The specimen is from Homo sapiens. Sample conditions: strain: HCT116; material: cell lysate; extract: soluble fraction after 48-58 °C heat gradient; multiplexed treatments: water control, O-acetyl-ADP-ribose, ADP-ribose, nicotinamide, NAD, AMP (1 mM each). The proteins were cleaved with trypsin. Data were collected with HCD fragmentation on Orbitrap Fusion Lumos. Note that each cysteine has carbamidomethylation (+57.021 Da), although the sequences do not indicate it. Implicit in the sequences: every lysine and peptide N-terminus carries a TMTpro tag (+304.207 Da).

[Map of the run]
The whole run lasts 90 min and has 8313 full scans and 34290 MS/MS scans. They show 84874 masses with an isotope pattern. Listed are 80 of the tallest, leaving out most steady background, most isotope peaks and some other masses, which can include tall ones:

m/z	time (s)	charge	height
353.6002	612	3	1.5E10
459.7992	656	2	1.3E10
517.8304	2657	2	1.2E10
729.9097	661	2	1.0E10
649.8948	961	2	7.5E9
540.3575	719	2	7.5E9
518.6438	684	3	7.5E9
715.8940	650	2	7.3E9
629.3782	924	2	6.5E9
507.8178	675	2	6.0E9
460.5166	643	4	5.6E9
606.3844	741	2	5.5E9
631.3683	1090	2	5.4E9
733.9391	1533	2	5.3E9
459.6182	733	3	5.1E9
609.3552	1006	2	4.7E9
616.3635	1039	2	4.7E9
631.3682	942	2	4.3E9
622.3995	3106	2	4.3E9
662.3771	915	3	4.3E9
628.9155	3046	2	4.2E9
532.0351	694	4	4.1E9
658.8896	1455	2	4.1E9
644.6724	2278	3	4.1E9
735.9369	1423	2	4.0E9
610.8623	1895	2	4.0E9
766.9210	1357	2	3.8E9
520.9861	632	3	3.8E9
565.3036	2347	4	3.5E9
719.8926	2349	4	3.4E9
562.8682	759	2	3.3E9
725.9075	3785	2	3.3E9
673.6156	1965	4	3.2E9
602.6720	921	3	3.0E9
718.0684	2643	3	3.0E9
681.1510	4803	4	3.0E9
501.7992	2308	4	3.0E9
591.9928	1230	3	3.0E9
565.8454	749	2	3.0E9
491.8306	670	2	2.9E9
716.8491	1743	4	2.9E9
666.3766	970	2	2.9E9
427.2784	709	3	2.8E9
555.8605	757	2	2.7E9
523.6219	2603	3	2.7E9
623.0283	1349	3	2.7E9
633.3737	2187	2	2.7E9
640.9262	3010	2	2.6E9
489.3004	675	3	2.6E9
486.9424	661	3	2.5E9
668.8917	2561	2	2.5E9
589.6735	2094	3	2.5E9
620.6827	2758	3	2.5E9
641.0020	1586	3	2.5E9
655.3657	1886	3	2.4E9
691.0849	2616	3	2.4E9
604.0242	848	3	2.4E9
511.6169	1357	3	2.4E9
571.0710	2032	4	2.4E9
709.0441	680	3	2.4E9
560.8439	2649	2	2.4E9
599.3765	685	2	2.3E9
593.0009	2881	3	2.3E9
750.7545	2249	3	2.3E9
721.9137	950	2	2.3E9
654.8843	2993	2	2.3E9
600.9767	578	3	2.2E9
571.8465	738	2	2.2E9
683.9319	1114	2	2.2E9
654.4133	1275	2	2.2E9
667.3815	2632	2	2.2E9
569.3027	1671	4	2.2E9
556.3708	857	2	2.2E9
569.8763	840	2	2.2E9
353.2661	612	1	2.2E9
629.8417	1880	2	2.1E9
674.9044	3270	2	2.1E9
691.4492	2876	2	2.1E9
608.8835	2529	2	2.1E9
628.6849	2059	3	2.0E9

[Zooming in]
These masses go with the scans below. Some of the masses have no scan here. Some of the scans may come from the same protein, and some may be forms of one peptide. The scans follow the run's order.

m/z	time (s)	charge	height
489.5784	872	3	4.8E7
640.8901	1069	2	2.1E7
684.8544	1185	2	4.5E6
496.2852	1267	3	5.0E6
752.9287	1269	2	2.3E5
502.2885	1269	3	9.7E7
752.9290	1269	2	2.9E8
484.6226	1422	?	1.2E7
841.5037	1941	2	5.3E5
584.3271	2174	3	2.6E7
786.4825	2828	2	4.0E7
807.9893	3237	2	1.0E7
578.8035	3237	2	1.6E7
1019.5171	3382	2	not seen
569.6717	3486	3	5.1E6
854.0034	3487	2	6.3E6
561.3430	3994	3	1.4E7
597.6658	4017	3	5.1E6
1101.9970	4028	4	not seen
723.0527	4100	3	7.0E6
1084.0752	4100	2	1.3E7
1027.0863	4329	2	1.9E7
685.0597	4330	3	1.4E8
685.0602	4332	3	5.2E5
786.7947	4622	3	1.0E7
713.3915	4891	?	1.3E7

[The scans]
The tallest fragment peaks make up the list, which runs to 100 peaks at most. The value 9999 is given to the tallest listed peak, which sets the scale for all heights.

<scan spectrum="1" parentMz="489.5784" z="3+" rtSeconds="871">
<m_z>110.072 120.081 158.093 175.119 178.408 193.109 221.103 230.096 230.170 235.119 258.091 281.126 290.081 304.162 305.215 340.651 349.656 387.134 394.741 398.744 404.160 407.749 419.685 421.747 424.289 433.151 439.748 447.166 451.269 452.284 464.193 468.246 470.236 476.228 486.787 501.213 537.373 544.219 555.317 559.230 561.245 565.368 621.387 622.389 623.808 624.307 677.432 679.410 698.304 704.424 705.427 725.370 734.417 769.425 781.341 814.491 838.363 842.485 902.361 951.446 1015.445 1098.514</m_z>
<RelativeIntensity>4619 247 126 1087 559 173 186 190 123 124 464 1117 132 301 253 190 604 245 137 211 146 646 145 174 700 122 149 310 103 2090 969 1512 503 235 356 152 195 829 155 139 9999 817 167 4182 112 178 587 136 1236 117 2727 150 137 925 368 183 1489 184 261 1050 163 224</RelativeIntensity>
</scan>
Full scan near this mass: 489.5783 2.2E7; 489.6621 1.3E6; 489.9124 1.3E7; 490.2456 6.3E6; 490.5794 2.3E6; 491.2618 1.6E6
Leading candidate: FLGM(+15.99)HPCER
Assignment confidence: very strong
Lower-ranked matches: none
Source protein: Coatomer subunit gamma-1 (COPG1, Q9Y678)
Fragment matches: 110.07 [immonium H] | 120.08 [immonium F] | 158.09 [y1-17] | 175.12 [y1] | 230.10 [int. PC-28] | 235.12 [int. HP] | 258.09 [int. PC] | 281.13 [y4^2] | 290.08 [int. CE] | 304.16 [y2] | 305.22 [tag ion] | 340.65 [y5-18^2] | 349.66 [y5^2] | 387.13 [int. PCE] | 424.29 [a1] | 447.17 [y3-17] | 452.28 [b1] | 464.19 [y3] | 468.25 [parent-64^3] | 537.37 [a2] | 544.22 [y4-17] | 561.25 [y4] | 565.37 [b2] | 622.39 [b3] | 698.30 [y5] | 705.43 [b4-64] | 769.43 [b4] | 781.34 [y6-64] | 838.36 [y7-64] | 842.49 [b5-64] | 902.36 [y7] | 951.45 [y8-64] | 1015.45 [y8]

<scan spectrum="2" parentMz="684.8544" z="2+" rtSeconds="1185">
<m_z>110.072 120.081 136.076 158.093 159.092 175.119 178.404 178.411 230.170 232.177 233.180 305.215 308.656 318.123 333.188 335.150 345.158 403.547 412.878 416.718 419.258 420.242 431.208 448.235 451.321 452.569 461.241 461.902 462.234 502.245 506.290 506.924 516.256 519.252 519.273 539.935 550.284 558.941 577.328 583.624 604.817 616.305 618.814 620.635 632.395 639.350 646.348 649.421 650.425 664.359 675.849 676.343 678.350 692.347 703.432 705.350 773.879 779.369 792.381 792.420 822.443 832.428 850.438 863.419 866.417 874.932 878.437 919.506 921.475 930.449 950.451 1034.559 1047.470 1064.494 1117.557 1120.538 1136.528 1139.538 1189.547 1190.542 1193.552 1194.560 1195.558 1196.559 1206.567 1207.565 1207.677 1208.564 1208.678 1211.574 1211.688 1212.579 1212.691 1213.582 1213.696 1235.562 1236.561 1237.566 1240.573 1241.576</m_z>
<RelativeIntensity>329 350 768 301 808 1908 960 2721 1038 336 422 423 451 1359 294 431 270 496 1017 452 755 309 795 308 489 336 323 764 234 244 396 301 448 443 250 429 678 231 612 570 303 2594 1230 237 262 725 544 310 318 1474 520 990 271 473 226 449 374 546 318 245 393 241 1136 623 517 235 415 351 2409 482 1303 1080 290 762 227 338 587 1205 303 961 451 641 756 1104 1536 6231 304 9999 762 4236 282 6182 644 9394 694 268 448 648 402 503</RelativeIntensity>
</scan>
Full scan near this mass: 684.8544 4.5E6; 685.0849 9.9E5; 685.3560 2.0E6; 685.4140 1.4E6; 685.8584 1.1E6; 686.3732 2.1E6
Leading candidate: NSASWALCR
Assignment confidence: very strong
Lower-ranked matches: none
Source protein: E3 ubiquitin-protein ligase Midline-1 (MID1, O15344)
Fragment matches: 158.09 [y1-17] | 159.09 [immonium W] | 175.12 [y1] | 305.22 [tag ion] | 318.12 [y2-17] | 335.15 [y2] | 345.16 [int. ASW] | 419.26 [b1] | 431.21 [y3-17] | 448.24 [y3] | 502.25 [y4-17] | 506.29 [b2] | 519.27 [y4] | 577.33 [b3] | 646.35 [b4-18] | 664.36 [b4] | 675.85 [parent-18^2] | 676.34 [parent-17^2] | 705.35 [y5] | 792.38 [y6] | 822.44 [a5] | 832.43 [b5-18] | 850.44 [b5] | 863.42 [y7] | 921.48 [b6] | 950.45 [y8] | 1034.56 [b7]

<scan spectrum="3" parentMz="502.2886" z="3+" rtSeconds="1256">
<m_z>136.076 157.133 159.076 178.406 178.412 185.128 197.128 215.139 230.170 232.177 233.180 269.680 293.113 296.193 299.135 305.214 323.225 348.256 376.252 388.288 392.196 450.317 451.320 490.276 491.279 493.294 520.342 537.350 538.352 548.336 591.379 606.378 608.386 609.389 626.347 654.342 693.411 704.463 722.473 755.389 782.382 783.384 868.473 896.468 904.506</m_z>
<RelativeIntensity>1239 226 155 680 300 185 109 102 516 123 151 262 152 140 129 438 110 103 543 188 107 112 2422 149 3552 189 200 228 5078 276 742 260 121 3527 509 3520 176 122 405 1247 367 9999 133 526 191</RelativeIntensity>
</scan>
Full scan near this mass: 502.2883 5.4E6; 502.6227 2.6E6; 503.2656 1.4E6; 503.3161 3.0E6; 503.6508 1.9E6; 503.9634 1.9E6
Leading candidate: ADYEIASK
Assignment confidence: very strong
Lower-ranked matches: none
Source protein: Putative RNA-binding protein Luc7-like 2 (LUC7L2, Q9Y383) (or a close relative)
Fragment matches: 136.08 [immonium Y] | 157.13 [int. IA-28] | 159.08 [int. AS] | 185.13 [int. IA] | 269.68 [y2^2] | 293.11 [int. YE] | 296.19 [y3-18^2] | 305.21 [tag ion] | 348.26 [a1] | 376.25 [b1] | 451.32 [y1] | 491.28 [b2] | 520.34 [y2-18] | 538.35 [y2] | 591.38 [y3-18] | 609.39 [y3] | 626.35 [a3] | 654.34 [b3] | 704.46 [y4-18] | 722.47 [y4] | 755.39 [a4] | 783.38 [b4] | 868.47 [a5] | 896.47 [b5]

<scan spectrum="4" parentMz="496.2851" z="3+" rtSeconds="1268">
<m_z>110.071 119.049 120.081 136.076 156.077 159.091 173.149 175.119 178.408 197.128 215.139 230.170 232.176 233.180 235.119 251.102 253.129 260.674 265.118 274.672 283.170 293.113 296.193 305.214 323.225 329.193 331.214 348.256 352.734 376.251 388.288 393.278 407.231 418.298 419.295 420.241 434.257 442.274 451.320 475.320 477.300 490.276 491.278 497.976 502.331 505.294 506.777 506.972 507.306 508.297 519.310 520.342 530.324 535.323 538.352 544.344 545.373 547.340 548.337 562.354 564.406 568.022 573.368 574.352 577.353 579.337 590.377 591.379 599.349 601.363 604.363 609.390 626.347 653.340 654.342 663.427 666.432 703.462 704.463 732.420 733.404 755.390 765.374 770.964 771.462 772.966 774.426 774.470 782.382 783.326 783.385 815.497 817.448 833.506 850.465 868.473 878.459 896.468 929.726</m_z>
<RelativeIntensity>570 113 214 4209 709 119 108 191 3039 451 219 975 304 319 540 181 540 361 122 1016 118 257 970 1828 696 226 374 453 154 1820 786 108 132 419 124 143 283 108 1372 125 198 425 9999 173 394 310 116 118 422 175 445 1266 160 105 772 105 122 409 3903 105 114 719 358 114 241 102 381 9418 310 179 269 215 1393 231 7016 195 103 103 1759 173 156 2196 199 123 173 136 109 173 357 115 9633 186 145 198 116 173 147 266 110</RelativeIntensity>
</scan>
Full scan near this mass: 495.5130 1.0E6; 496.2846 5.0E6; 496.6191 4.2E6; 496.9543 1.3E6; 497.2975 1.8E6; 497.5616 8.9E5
Compared with scan 3, this peptide measures about 18.01 Da lighter. Shared peaks include that scan's b1, b2, b3, b4, b5 and y1. Moved by the same mass, divided by the ion's charge: scan 3's y2 to 520.34, y2^2 to 260.67, y3 to 591.38, y4 to 704.46.
Leading candidate: ADYEIAS(-18.01)K
Assignment confidence: strong
Lower-ranked matches: none
Source protein: Putative RNA-binding protein Luc7-like 2 (LUC7L2, Q9Y383) (or a close relative)
Fragment matches: 136.08 [immonium Y] | 260.67 [y2^2] | 265.12 [int. YE-28] | 293.11 [int. YE] | 296.19 [y3^2] | 305.21 [tag ion] | 348.26 [a1] | 352.73 [y4^2] | 376.25 [b1] | 451.32 [y1] | 490.28 [parent-18^3] | 491.28 [b2] | 502.33 [y2-18] | 520.34 [y2] | 573.37 [y3-18] | 574.35 [y3-17] | 591.38 [y3] | 626.35 [a3] | 654.34 [b3] | 704.46 [y4] | 755.39 [a4] | 765.37 [b4-18] | 783.39 [b4] | 815.50 [y5-18] | 833.51 [y5] | 868.47 [a5] | 878.46 [b5-18] | 896.47 [b5]

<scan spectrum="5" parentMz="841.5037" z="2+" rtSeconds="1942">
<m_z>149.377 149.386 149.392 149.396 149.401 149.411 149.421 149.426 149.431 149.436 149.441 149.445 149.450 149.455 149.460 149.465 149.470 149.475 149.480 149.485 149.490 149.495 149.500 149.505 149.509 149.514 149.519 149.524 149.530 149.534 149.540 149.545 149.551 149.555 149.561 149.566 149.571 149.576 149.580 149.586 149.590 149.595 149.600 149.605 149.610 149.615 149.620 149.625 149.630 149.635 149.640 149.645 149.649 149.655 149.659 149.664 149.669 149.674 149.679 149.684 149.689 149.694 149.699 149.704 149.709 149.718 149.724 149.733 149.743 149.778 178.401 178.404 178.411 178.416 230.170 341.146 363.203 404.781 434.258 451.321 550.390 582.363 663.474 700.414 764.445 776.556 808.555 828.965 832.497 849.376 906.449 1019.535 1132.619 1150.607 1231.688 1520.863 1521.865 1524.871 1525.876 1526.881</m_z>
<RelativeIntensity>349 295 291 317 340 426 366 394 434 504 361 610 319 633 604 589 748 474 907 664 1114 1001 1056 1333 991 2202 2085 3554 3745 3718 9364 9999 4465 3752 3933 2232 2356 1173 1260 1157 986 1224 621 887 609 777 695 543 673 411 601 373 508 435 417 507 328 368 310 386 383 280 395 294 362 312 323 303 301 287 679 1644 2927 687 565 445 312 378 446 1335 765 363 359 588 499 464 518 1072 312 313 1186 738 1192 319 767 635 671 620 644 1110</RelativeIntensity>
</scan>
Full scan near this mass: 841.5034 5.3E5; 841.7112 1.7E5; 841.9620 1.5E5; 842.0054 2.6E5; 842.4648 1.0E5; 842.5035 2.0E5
Leading candidate: EQTQDLIVK
Assignment confidence: strong
Lower-ranked matches: none
Source protein: Conserved oligomeric Golgi complex subunit 6 (COG6, Q9Y2V7)
Fragment matches: 434.26 [b1] | 451.32 [y1] | 550.39 [y2] | 663.47 [y3] | 776.56 [y4] | 832.50 [parent-18^2] | 906.45 [b5] | 1019.54 [b6] | 1132.62 [b7] | 1231.69 [b8]

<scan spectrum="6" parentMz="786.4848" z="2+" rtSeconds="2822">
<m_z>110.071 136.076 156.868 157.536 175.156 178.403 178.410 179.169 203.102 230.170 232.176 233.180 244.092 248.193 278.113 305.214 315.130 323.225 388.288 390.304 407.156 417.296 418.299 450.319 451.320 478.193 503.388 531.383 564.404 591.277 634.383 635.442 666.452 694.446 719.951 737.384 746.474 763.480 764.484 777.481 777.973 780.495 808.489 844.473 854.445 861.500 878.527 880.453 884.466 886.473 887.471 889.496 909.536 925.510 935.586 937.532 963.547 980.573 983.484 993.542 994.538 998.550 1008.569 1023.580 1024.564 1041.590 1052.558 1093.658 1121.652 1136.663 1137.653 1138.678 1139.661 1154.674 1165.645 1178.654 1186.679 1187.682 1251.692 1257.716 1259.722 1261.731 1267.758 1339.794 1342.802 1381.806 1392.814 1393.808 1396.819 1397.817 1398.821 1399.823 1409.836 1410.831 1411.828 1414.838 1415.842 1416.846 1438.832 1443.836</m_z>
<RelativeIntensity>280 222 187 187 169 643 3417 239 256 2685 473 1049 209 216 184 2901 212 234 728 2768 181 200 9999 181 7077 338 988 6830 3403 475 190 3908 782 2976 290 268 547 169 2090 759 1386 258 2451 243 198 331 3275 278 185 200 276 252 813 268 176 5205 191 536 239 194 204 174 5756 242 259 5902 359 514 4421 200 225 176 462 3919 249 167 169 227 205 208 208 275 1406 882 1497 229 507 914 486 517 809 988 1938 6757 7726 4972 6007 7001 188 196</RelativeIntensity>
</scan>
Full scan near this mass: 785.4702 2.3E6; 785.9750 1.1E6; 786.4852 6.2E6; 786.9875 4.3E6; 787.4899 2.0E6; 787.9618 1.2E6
Leading candidate: LIYNEALK
Assignment confidence: very strong
Lower-ranked matches: none
Source protein: Protein S100-A6 (S100A6, P06703)
Fragment matches: 136.08 [immonium Y] | 244.09 [int. NE] | 278.11 [int. YN] | 305.21 [tag ion] | 315.13 [int. NEA] | 390.30 [a1] | 407.16 [int. YNE] | 418.30 [b1] | 451.32 [y1] | 478.19 [int. YNEA] | 503.39 [a2] | 531.38 [b2] | 564.40 [y2] | 635.44 [y3] | 666.45 [a3] | 694.45 [b3] | 746.47 [y4-18] | 764.48 [y4] | 777.48 [parent-18^2] | 777.97 [parent-17^2] | 780.50 [a4] | 808.49 [b4] | 861.50 [y5-17] | 878.53 [y5] | 909.54 [a5] | 937.53 [b5] | 980.57 [a6] | 1008.57 [b6] | 1023.58 [y6-18] | 1024.56 [y6-17] | 1041.59 [y6] | 1093.66 [a7] | 1121.65 [b7] | 1136.66 [y7-18] | 1137.65 [y7-17] | 1154.67 [y7]

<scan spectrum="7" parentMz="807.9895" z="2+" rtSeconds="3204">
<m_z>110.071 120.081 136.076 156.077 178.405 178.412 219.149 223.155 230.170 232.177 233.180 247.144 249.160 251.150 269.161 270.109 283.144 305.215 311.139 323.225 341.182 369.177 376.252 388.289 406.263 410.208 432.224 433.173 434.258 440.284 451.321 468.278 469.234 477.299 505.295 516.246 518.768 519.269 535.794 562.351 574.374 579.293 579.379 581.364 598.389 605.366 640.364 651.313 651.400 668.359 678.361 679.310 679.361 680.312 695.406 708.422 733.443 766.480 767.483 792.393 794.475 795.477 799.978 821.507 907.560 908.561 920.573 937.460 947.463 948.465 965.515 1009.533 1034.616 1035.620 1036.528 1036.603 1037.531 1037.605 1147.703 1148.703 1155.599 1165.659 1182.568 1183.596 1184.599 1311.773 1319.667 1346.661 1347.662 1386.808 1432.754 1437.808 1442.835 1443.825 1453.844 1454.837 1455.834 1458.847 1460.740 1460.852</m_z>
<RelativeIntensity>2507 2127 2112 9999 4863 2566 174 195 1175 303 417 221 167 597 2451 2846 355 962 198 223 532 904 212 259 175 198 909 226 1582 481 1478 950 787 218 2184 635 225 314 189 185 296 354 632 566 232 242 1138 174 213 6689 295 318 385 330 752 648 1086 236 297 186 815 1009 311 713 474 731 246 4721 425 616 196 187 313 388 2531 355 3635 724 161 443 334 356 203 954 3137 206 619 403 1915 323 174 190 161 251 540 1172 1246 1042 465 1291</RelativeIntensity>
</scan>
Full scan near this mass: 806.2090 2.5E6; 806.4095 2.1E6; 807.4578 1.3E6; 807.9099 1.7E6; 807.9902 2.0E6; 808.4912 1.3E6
Leading candidate: YLNVLEQK
Assignment confidence: strong
Lower-ranked matches: none
Source protein: Coatomer subunit gamma-1 (COPG1, Q9Y678)
Fragment matches: 136.08 [immonium Y] | 305.22 [tag ion] | 440.28 [a1] | 451.32 [y1] | 468.28 [b1] | 562.35 [y2-17] | 579.38 [y2] | 581.36 [b2] | 695.41 [b3] | 708.42 [y3] | 766.48 [a4] | 794.48 [b4] | 821.51 [y4] | 907.56 [b5] | 920.57 [y5] | 1034.62 [y6] | 1035.62 [y6 isotope] | 1036.60 [b6] | 1147.70 [y7]

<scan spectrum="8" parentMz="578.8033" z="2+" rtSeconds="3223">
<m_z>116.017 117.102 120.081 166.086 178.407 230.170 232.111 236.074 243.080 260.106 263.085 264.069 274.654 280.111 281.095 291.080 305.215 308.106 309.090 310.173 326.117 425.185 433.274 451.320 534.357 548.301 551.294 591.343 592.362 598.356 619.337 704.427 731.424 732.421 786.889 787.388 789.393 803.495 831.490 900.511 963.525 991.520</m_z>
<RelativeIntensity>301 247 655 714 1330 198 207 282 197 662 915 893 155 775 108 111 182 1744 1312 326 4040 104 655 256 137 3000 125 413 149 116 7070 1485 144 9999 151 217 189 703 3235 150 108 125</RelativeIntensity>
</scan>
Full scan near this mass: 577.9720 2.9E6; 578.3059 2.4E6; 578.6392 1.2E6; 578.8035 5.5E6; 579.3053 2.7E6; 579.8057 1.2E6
Leading candidate: QDALVCF
Assignment confidence: very strong
Lower-ranked matches: none
Source protein: Proteasome inhibitor PI31 subunit (PSMF1, Q92530)
Fragment matches: 120.08 [immonium F] | 166.09 [y1] | 232.11 [int. VC-28] | 260.11 [int. VC] | 305.22 [tag ion] | 308.11 [y2-18] | 326.12 [y2] | 425.19 [y3] | 433.27 [b1] | 548.30 [b2] | 591.34 [a3] | 619.34 [b3] | 704.43 [a4] | 732.42 [b4] | 803.50 [a5] | 831.49 [b5] | 963.53 [a6] | 991.52 [b6]

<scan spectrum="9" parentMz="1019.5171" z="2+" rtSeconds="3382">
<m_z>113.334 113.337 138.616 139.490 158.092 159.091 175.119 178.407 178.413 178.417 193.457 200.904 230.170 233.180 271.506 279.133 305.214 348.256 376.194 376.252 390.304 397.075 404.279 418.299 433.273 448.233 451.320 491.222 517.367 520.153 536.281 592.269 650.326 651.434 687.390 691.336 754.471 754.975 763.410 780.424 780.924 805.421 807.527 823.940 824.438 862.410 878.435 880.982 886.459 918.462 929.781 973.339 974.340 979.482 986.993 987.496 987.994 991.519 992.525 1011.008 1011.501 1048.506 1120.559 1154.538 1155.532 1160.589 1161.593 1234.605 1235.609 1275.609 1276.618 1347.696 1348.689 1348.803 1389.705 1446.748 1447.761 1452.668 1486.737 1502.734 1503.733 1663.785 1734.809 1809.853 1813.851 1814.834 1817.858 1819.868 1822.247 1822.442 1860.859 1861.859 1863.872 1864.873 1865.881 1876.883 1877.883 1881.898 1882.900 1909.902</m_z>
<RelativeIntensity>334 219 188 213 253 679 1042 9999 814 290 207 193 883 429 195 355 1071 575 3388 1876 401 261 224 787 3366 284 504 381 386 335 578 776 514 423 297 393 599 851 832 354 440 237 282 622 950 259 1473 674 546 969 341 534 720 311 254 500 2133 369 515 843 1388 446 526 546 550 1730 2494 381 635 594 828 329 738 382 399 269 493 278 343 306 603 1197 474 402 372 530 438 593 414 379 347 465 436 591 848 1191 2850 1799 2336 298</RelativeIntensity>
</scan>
Leading candidate: ACNLDLENLVTDSNR
Assignment confidence: very strong
Lower-ranked matches: none
Source protein: Coatomer subunit gamma-1 (COPG1, Q9Y678)
Fragment matches: 158.09 [y1-17] | 175.12 [y1] | 305.21 [tag ion] | 348.26 [a1] | 376.19 [y3] | 376.25 [b1] | 491.22 [y4] | 536.28 [b2] | 592.27 [y5] | 650.33 [b3] | 691.34 [y6] | 763.41 [b4] | 878.44 [b5] | 918.46 [y8] | 991.52 [b6] | 1011.01 [parent-17^2] | 1120.56 [b7] | 1160.59 [y10] | 1234.61 [b8] | 1275.61 [y11] | 1276.62 [y11 isotope] | 1347.70 [b9] | 1446.75 [b10] | 1502.73 [y13]

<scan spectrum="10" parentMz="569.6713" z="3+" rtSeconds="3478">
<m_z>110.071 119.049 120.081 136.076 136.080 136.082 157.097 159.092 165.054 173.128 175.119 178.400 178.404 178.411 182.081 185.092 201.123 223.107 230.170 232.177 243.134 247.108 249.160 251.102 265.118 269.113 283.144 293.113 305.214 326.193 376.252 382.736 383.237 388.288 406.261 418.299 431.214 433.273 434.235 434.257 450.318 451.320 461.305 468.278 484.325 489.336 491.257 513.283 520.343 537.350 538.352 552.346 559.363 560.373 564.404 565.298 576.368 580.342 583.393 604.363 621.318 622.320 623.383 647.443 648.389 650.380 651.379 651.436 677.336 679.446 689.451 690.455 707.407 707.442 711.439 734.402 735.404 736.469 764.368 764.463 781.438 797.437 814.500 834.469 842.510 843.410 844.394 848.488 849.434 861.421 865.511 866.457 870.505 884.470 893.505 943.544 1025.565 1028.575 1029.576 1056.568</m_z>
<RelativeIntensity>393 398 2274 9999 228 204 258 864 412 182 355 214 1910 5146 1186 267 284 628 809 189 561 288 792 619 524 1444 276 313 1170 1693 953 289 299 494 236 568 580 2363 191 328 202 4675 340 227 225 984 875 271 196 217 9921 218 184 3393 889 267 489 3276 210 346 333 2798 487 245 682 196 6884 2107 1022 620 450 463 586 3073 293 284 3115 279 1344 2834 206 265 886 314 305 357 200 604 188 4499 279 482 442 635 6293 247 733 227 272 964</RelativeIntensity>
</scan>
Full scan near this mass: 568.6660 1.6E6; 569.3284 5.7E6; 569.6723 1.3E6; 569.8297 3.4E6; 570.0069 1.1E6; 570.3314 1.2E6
Leading candidate: QFAIEYISK
Assignment confidence: very strong
Lower-ranked matches: none
Source protein: Ligand-dependent nuclear receptor corepressor-like protein (LCORL, Q8N3X6)
Fragment matches: 120.08 [immonium F] | 136.08 [immonium Y] | 173.13 [int. IS-28] | 201.12 [int. IS] | 243.13 [int. IE] | 265.12 [int. EY-28] | 293.11 [int. EY] | 305.21 [tag ion] | 433.27 [b1] | 451.32 [y1] | 520.34 [y2-18] | 538.35 [y2] | 552.35 [a2] | 580.34 [b2] | 623.38 [a3] | 651.38 [b3] | 651.44 [y3] | 736.47 [a4] | 764.46 [b4] | 814.50 [y4] | 865.51 [a5] | 893.51 [b5] | 943.54 [y5] | 1028.58 [a6] | 1029.58 [a6 isotope] | 1056.57 [b6]

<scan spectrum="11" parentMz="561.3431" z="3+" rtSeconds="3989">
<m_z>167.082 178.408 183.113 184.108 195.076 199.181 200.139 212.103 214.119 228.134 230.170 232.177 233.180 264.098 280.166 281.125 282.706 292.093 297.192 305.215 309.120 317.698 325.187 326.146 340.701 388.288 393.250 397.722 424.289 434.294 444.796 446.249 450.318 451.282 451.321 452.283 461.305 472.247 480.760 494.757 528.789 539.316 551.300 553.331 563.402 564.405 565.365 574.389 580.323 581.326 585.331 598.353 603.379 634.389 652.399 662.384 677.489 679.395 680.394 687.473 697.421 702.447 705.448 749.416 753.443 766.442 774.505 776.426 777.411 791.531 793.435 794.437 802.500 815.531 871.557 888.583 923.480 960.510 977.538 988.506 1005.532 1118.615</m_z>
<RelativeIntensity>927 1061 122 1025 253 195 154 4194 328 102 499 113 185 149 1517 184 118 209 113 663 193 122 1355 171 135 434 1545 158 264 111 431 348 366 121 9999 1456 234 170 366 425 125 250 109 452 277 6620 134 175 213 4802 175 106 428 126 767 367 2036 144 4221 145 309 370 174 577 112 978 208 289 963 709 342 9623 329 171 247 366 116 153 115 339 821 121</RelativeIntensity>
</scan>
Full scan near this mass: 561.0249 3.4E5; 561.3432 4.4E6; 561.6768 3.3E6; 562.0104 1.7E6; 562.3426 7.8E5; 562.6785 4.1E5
Leading candidate: FEVNPNLIK
Assignment confidence: very strong
Lower-ranked matches: none
Source protein: CTP synthase 2 (CTPS2, Q9NRF8)
Fragment matches: 184.11 [int. NP-28] | 200.14 [int. NL-28] | 212.10 [int. NP] | 214.12 [int. VN] | 228.13 [int. NL] | 282.71 [y2^2] | 305.22 [tag ion] | 325.19 [int. PNL] | 326.15 [int. NPN] | 424.29 [a1] | 434.29 [y1-17] | 444.80 [y5^2] | 451.32 [y1] | 452.28 [b1] | 553.33 [a2] | 564.41 [y2] | 581.33 [b2] | 652.40 [a3] | 662.38 [b3-18] | 677.49 [y3] | 680.39 [b3] | 766.44 [a4] | 774.51 [y4-17] | 776.43 [b4-18] | 777.41 [b4-17] | 791.53 [y4] | 794.44 [b4] | 871.56 [y5-17] | 888.58 [y5] | 977.54 [a6] | 988.51 [b6-17] | 1005.53 [b6] | 1118.62 [b7]

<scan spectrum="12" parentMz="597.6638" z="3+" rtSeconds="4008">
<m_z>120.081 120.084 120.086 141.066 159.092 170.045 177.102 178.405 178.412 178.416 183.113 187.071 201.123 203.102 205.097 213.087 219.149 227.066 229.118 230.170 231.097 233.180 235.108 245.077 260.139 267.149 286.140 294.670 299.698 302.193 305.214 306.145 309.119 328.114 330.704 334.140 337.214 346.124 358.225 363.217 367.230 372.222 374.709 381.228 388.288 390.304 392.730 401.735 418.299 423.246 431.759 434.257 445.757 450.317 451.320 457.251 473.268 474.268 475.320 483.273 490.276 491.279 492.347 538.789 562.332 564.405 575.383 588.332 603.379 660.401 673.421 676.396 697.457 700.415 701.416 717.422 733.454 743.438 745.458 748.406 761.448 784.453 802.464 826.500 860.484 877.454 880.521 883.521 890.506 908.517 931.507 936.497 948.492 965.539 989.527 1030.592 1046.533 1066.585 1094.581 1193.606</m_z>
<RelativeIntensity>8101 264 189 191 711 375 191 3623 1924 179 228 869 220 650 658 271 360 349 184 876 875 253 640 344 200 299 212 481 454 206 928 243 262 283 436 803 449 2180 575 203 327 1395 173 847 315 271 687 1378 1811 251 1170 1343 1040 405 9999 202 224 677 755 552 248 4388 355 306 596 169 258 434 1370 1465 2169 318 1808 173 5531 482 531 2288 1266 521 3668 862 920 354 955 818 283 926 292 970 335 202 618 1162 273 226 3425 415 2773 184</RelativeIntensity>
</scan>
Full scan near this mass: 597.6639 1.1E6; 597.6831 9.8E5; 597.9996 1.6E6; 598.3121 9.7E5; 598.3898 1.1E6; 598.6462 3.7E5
Leading candidate: EGPITEDFFK
Assignment confidence: very strong
Lower-ranked matches: none
Source protein: Conserved oligomeric Golgi complex subunit 6 (COG6, Q9Y2V7)
Fragment matches: 120.08 [immonium F] | 299.70 [y2^2] | 305.21 [tag ion] | 328.11 [int. TED-18] | 346.12 [int. TED] | 434.26 [b1] | 451.32 [y1] | 473.27 [b2-18] | 491.28 [b2] | 588.33 [b3] | 673.42 [a4] | 701.42 [b4] | 745.46 [y3] | 784.45 [b5-18] | 802.46 [b5] | 860.48 [y4] | 931.51 [b6] | 989.53 [y5] | 1046.53 [b7] | 1193.61 [b8]

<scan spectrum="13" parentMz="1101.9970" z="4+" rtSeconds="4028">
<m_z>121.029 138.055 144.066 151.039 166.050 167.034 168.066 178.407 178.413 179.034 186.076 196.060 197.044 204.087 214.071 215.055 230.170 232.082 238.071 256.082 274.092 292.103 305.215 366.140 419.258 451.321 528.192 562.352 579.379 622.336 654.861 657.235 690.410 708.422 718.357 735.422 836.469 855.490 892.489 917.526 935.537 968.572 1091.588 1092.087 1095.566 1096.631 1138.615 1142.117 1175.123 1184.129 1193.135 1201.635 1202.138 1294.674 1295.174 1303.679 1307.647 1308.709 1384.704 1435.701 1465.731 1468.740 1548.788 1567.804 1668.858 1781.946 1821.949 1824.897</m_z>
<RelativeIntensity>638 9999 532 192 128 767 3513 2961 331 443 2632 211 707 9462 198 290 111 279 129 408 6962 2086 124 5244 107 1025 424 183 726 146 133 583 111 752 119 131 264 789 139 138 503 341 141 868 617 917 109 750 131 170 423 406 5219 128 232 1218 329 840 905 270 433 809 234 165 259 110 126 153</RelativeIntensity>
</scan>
Leading candidate: N(+2204.77)LTVCPDGALFEQK
Assignment confidence: strong
Lower-ranked matches: none
Source protein: Sodium/potassium-transporting ATPase subunit beta-3 (ATP1B3, P54709)
Fragment matches: 138.06 [HexNAc fragment oxonium] | 144.07 [HexNAc fragment oxonium] | 168.07 [HexNAc-2H2O oxonium] | 186.08 [HexNAc-H2O oxonium] | 204.09 [HexNAc oxonium] | 274.09 [NeuAc-H2O oxonium] | 292.10 [NeuAc oxonium] | 305.22 [tag ion] | 366.14 [HexHexNAc oxonium] | 419.26 [b1] | 451.32 [y1] | 528.19 [Hex2HexNAc oxonium] | 562.35 [y2-17] | 579.38 [y2] | 654.86 [y9^2] | 657.24 [HexHexNAcNeuAc oxonium] | 690.41 [y3-18] | 708.42 [y3] | 855.49 [y4] | 892.49 [b5] | 968.57 [y5] | 1096.63 [y7] | 1202.14 [Y1^2] | 1303.68 [Y2^2] | 1308.71 [y9] | 1384.70 [Y3^2] | 1465.73 [Y4^2] | 1468.74 [y10] | 1567.80 [y11] | 1668.86 [y12] | 1781.95 [y13]

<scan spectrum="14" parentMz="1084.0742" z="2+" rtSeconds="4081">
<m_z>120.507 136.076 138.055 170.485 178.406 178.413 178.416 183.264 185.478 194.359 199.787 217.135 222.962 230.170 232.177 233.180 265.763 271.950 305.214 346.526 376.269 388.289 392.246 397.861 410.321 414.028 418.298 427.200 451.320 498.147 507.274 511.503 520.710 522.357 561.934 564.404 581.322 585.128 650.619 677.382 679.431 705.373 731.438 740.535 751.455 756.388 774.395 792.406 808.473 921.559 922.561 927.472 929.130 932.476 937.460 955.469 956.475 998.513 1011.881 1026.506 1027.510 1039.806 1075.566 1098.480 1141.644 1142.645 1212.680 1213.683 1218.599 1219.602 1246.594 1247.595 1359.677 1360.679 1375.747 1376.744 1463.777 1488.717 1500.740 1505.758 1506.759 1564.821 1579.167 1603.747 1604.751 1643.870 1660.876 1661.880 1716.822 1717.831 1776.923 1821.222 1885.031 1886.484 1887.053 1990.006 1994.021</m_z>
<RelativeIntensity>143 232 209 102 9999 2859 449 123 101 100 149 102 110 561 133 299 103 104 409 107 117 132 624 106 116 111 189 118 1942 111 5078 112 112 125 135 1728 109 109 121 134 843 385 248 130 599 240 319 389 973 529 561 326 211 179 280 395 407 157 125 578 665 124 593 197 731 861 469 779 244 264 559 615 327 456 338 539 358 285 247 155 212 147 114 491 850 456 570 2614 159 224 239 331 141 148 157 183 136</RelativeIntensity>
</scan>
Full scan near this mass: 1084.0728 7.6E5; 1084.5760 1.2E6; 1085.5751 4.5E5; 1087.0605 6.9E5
Leading candidate: SDPTSYAGYIEDLK
Assignment confidence: very strong
Lower-ranked matches: none
Source protein: Sodium/potassium-transporting ATPase subunit beta-3 (ATP1B3, P54709)
Fragment matches: 136.08 [immonium Y] | 305.21 [tag ion] | 392.25 [b1] | 451.32 [y1] | 507.27 [b2] | 564.40 [y2] | 677.38 [a4] | 679.43 [y3] | 705.37 [b4] | 774.40 [b5-18] | 792.41 [b5] | 808.47 [y4] | 921.56 [y5] | 922.56 [y5 isotope] | 927.47 [a6] | 937.46 [b6-18] | 955.47 [b6] | 956.48 [b6 isotope] | 998.51 [a7] | 1026.51 [b7] | 1027.51 [b7 isotope] | 1075.57 [parent-17^2] | 1141.64 [y7] | 1142.65 [y7 isotope] | 1212.68 [y8] | 1218.60 [a9] | 1219.60 [a9 isotope] | 1246.59 [b9] | 1247.60 [b9 isotope] | 1359.68 [b10] | 1360.68 [b10 isotope] | 1375.75 [y9] | 1376.74 [y9 isotope] | 1488.72 [b11] | 1603.75 [b12] | 1604.75 [b12 isotope] | 1660.88 [y12] | 1716.82 [b13] | 1717.83 [b13 isotope]

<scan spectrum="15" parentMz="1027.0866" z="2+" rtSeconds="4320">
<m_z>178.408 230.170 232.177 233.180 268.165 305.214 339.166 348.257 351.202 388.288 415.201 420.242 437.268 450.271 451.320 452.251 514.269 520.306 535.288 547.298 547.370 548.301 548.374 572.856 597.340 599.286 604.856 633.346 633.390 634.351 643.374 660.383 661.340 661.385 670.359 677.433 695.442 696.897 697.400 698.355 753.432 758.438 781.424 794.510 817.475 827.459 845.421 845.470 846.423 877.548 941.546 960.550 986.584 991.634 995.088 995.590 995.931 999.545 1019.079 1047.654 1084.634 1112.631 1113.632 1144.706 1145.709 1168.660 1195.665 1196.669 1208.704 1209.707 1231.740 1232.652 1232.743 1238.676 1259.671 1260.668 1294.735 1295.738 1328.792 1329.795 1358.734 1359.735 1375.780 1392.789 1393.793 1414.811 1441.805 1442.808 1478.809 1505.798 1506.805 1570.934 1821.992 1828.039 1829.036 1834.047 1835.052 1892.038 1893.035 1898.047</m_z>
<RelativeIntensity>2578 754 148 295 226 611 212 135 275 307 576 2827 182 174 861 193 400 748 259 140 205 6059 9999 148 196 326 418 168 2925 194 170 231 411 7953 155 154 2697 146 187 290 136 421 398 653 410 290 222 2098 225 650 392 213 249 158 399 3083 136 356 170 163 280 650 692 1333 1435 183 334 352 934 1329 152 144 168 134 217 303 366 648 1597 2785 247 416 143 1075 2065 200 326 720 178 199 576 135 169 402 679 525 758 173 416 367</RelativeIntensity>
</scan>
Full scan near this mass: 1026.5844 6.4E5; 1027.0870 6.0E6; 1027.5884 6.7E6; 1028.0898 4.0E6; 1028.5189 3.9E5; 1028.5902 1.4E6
Leading candidate: DQIPSPGLM(+15.99)VFPK
Assignment confidence: very strong
Lower-ranked matches: none
Source protein: Sodium/potassium-transporting ATPase subunit beta-3 (ATP1B3, P54709)
Fragment matches: 268.17 [int. PGL] | 305.21 [tag ion] | 339.17 [int. PSPG] | 415.20 [int. PGLM(+15.99)] | 420.24 [b1] | 451.32 [y1] | 452.25 [int. PSPGL] | 514.27 [int. PGLM(+15.99)V] | 520.31 [a2] | 548.30 [b2] | 548.37 [y2] | 572.86 [y8-64^2] | 599.29 [int. PSPGLM(+15.99)] | 604.86 [y8^2] | 633.39 [a3] | 643.37 [b3-18] | 661.34 [int. PGLM(+15.99)VF] | 661.39 [b3] | 677.43 [y3-18] | 695.44 [y3] | 696.90 [y10^2] | 697.40 [y10^2 isotope] | 758.44 [b4] | 794.51 [y4] | 817.48 [y12^2] | 827.46 [b5-18] | 845.47 [b5] | 877.55 [y5-64] | 941.55 [y5] | 995.09 [parent-64^2] | 999.55 [b7] | 1047.65 [y7-64] | 1084.63 [a8] | 1112.63 [b8] | 1113.63 [b8 isotope] | 1144.71 [y8-64] | 1145.71 [y8-64 isotope] | 1195.67 [b9-64] | 1196.67 [b9-64 isotope] | 1208.70 [y8] | 1209.71 [y8 isotope] | 1231.74 [y9-64] | 1232.74 [y9-64 isotope] | 1259.67 [b9] | 1260.67 [b9 isotope] | 1294.74 [b10-64] | 1295.74 [y9] | 1328.79 [y10-64] | 1358.73 [b10] | 1392.79 [y10] | 1441.81 [b11-64] | 1505.80 [b11]

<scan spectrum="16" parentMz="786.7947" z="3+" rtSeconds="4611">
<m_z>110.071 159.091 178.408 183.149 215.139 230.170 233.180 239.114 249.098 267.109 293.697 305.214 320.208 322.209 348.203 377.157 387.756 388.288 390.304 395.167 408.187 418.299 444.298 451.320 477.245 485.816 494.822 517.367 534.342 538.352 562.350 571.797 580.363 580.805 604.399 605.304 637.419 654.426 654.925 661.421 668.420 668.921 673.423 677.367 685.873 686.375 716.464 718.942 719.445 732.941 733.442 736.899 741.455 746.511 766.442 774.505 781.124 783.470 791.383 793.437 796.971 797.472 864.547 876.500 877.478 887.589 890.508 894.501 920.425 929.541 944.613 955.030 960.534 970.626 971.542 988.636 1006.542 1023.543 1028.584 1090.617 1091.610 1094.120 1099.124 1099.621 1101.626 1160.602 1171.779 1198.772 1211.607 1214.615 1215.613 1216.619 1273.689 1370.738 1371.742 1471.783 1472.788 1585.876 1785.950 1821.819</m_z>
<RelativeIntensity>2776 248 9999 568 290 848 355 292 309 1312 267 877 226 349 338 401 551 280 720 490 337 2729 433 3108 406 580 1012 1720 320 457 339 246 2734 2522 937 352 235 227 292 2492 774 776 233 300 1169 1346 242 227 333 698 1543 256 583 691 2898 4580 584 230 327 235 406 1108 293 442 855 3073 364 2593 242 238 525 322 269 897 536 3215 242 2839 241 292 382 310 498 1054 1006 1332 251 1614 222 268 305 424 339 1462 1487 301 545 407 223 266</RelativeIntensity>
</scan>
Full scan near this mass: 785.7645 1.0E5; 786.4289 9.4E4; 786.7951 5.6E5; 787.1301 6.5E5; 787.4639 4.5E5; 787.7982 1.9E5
Leading candidate: IVSGIITPIHEQWEK
Assignment confidence: very strong
Lower-ranked matches: none
Source protein: Proteasome inhibitor PI31 subunit (PSMF1, Q92530)
Fragment matches: 110.07 [immonium H] | 159.09 [immonium W] | 215.14 [int. IT] | 239.11 [int. HE-28] | 249.10 [int. HE-18] | 267.11 [int. HE] | 305.21 [tag ion] | 348.20 [int. PIH] | 377.16 [int. HEQ-18] | 390.30 [a1] | 395.17 [int. HEQ] | 418.30 [b1] | 451.32 [y1] | 477.25 [int. PIHE] | 517.37 [b2] | 562.35 [y2-18] | 571.80 [y6-18^2] | 580.36 [y2] | 580.81 [y6^2] | 604.40 [b3] | 605.30 [int. PIHEQ] | 661.42 [b4] | 668.42 [b10^2] | 668.92 [b10^2 isotope] | 685.87 [y8^2] | 686.38 [y8^2 isotope] | 732.94 [b11^2] | 746.51 [a5] | 766.44 [y3] | 774.51 [b5] | 781.12 [parent-17^3] | 791.38 [int. PIHEQW] | 796.97 [b12^2] | 877.48 [y4-17] | 887.59 [b6] | 894.50 [y4] | 970.63 [b7-18] | 988.64 [b7] | 1023.54 [y5] | 1160.60 [y6] | 1198.77 [b9] | 1273.69 [y7] | 1370.74 [y8] | 1371.74 [y8 isotope] | 1471.78 [y9]

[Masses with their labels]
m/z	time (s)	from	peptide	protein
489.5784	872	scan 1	FLGM(+15.99)HPCER	COPG1
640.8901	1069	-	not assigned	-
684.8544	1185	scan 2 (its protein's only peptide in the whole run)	NSASWALCR	MID1 (rests on one peptide)
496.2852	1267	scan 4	ADYEIAS(-18.01)K	LUC7L2 (or a close relative)
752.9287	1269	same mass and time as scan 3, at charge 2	ADYEIASK	LUC7L2 (or a close relative)
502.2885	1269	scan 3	ADYEIASK	LUC7L2 (or a close relative)
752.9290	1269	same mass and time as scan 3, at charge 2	ADYEIASK	LUC7L2 (or a close relative)
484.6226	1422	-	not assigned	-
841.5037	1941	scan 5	EQTQDLIVK	COG6
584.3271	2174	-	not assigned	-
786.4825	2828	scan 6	LIYNEALK	S100A6
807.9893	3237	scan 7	YLNVLEQK	COPG1
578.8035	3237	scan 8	QDALVCF	PSMF1
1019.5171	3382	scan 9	ACNLDLENLVTDSNR	COPG1
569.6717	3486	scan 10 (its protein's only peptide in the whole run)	QFAIEYISK	LCORL (rests on one peptide)
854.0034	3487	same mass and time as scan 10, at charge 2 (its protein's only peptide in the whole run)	QFAIEYISK	LCORL (rests on one peptide)
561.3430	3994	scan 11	FEVNPNLIK	CTPS2
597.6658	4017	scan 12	EGPITEDFFK	COG6
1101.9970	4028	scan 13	N(+2204.77)LTVCPDGALFEQK	ATP1B3
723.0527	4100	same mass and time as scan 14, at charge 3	SDPTSYAGYIEDLK	ATP1B3
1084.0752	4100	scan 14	SDPTSYAGYIEDLK	ATP1B3
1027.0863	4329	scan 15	DQIPSPGLM(+15.99)VFPK	ATP1B3
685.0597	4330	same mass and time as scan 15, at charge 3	DQIPSPGLM(+15.99)VFPK	ATP1B3
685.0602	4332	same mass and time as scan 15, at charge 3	DQIPSPGLM(+15.99)VFPK	ATP1B3
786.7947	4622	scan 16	IVSGIITPIHEQWEK	PSMF1
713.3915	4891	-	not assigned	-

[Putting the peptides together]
- Scans 1, 7 and 9: 3 peptides of Coatomer subunit gamma-1 (COPG1, Q9Y678). These scans cover residues 324-338, 531-538 and 807-815 of its 874 residues.
- Scans 5 and 12: 2 peptides of Conserved oligomeric Golgi complex subunit 6 (COG6, Q9Y2V7). These scans cover residues 127-135 and 175-184 of its 657 residues.
- Scans 8 and 16: 2 peptides of Proteasome inhibitor PI31 subunit (PSMF1, Q92530). These scans cover residues 19-25 and 134-148 of its 271 residues.
- Scans 13, 14 and 15: 3 peptides of Sodium/potassium-transporting ATPase subunit beta-3 (ATP1B3, P54709). These scans cover residues 74-86, 98-111 and 124-137 of its 279 residues.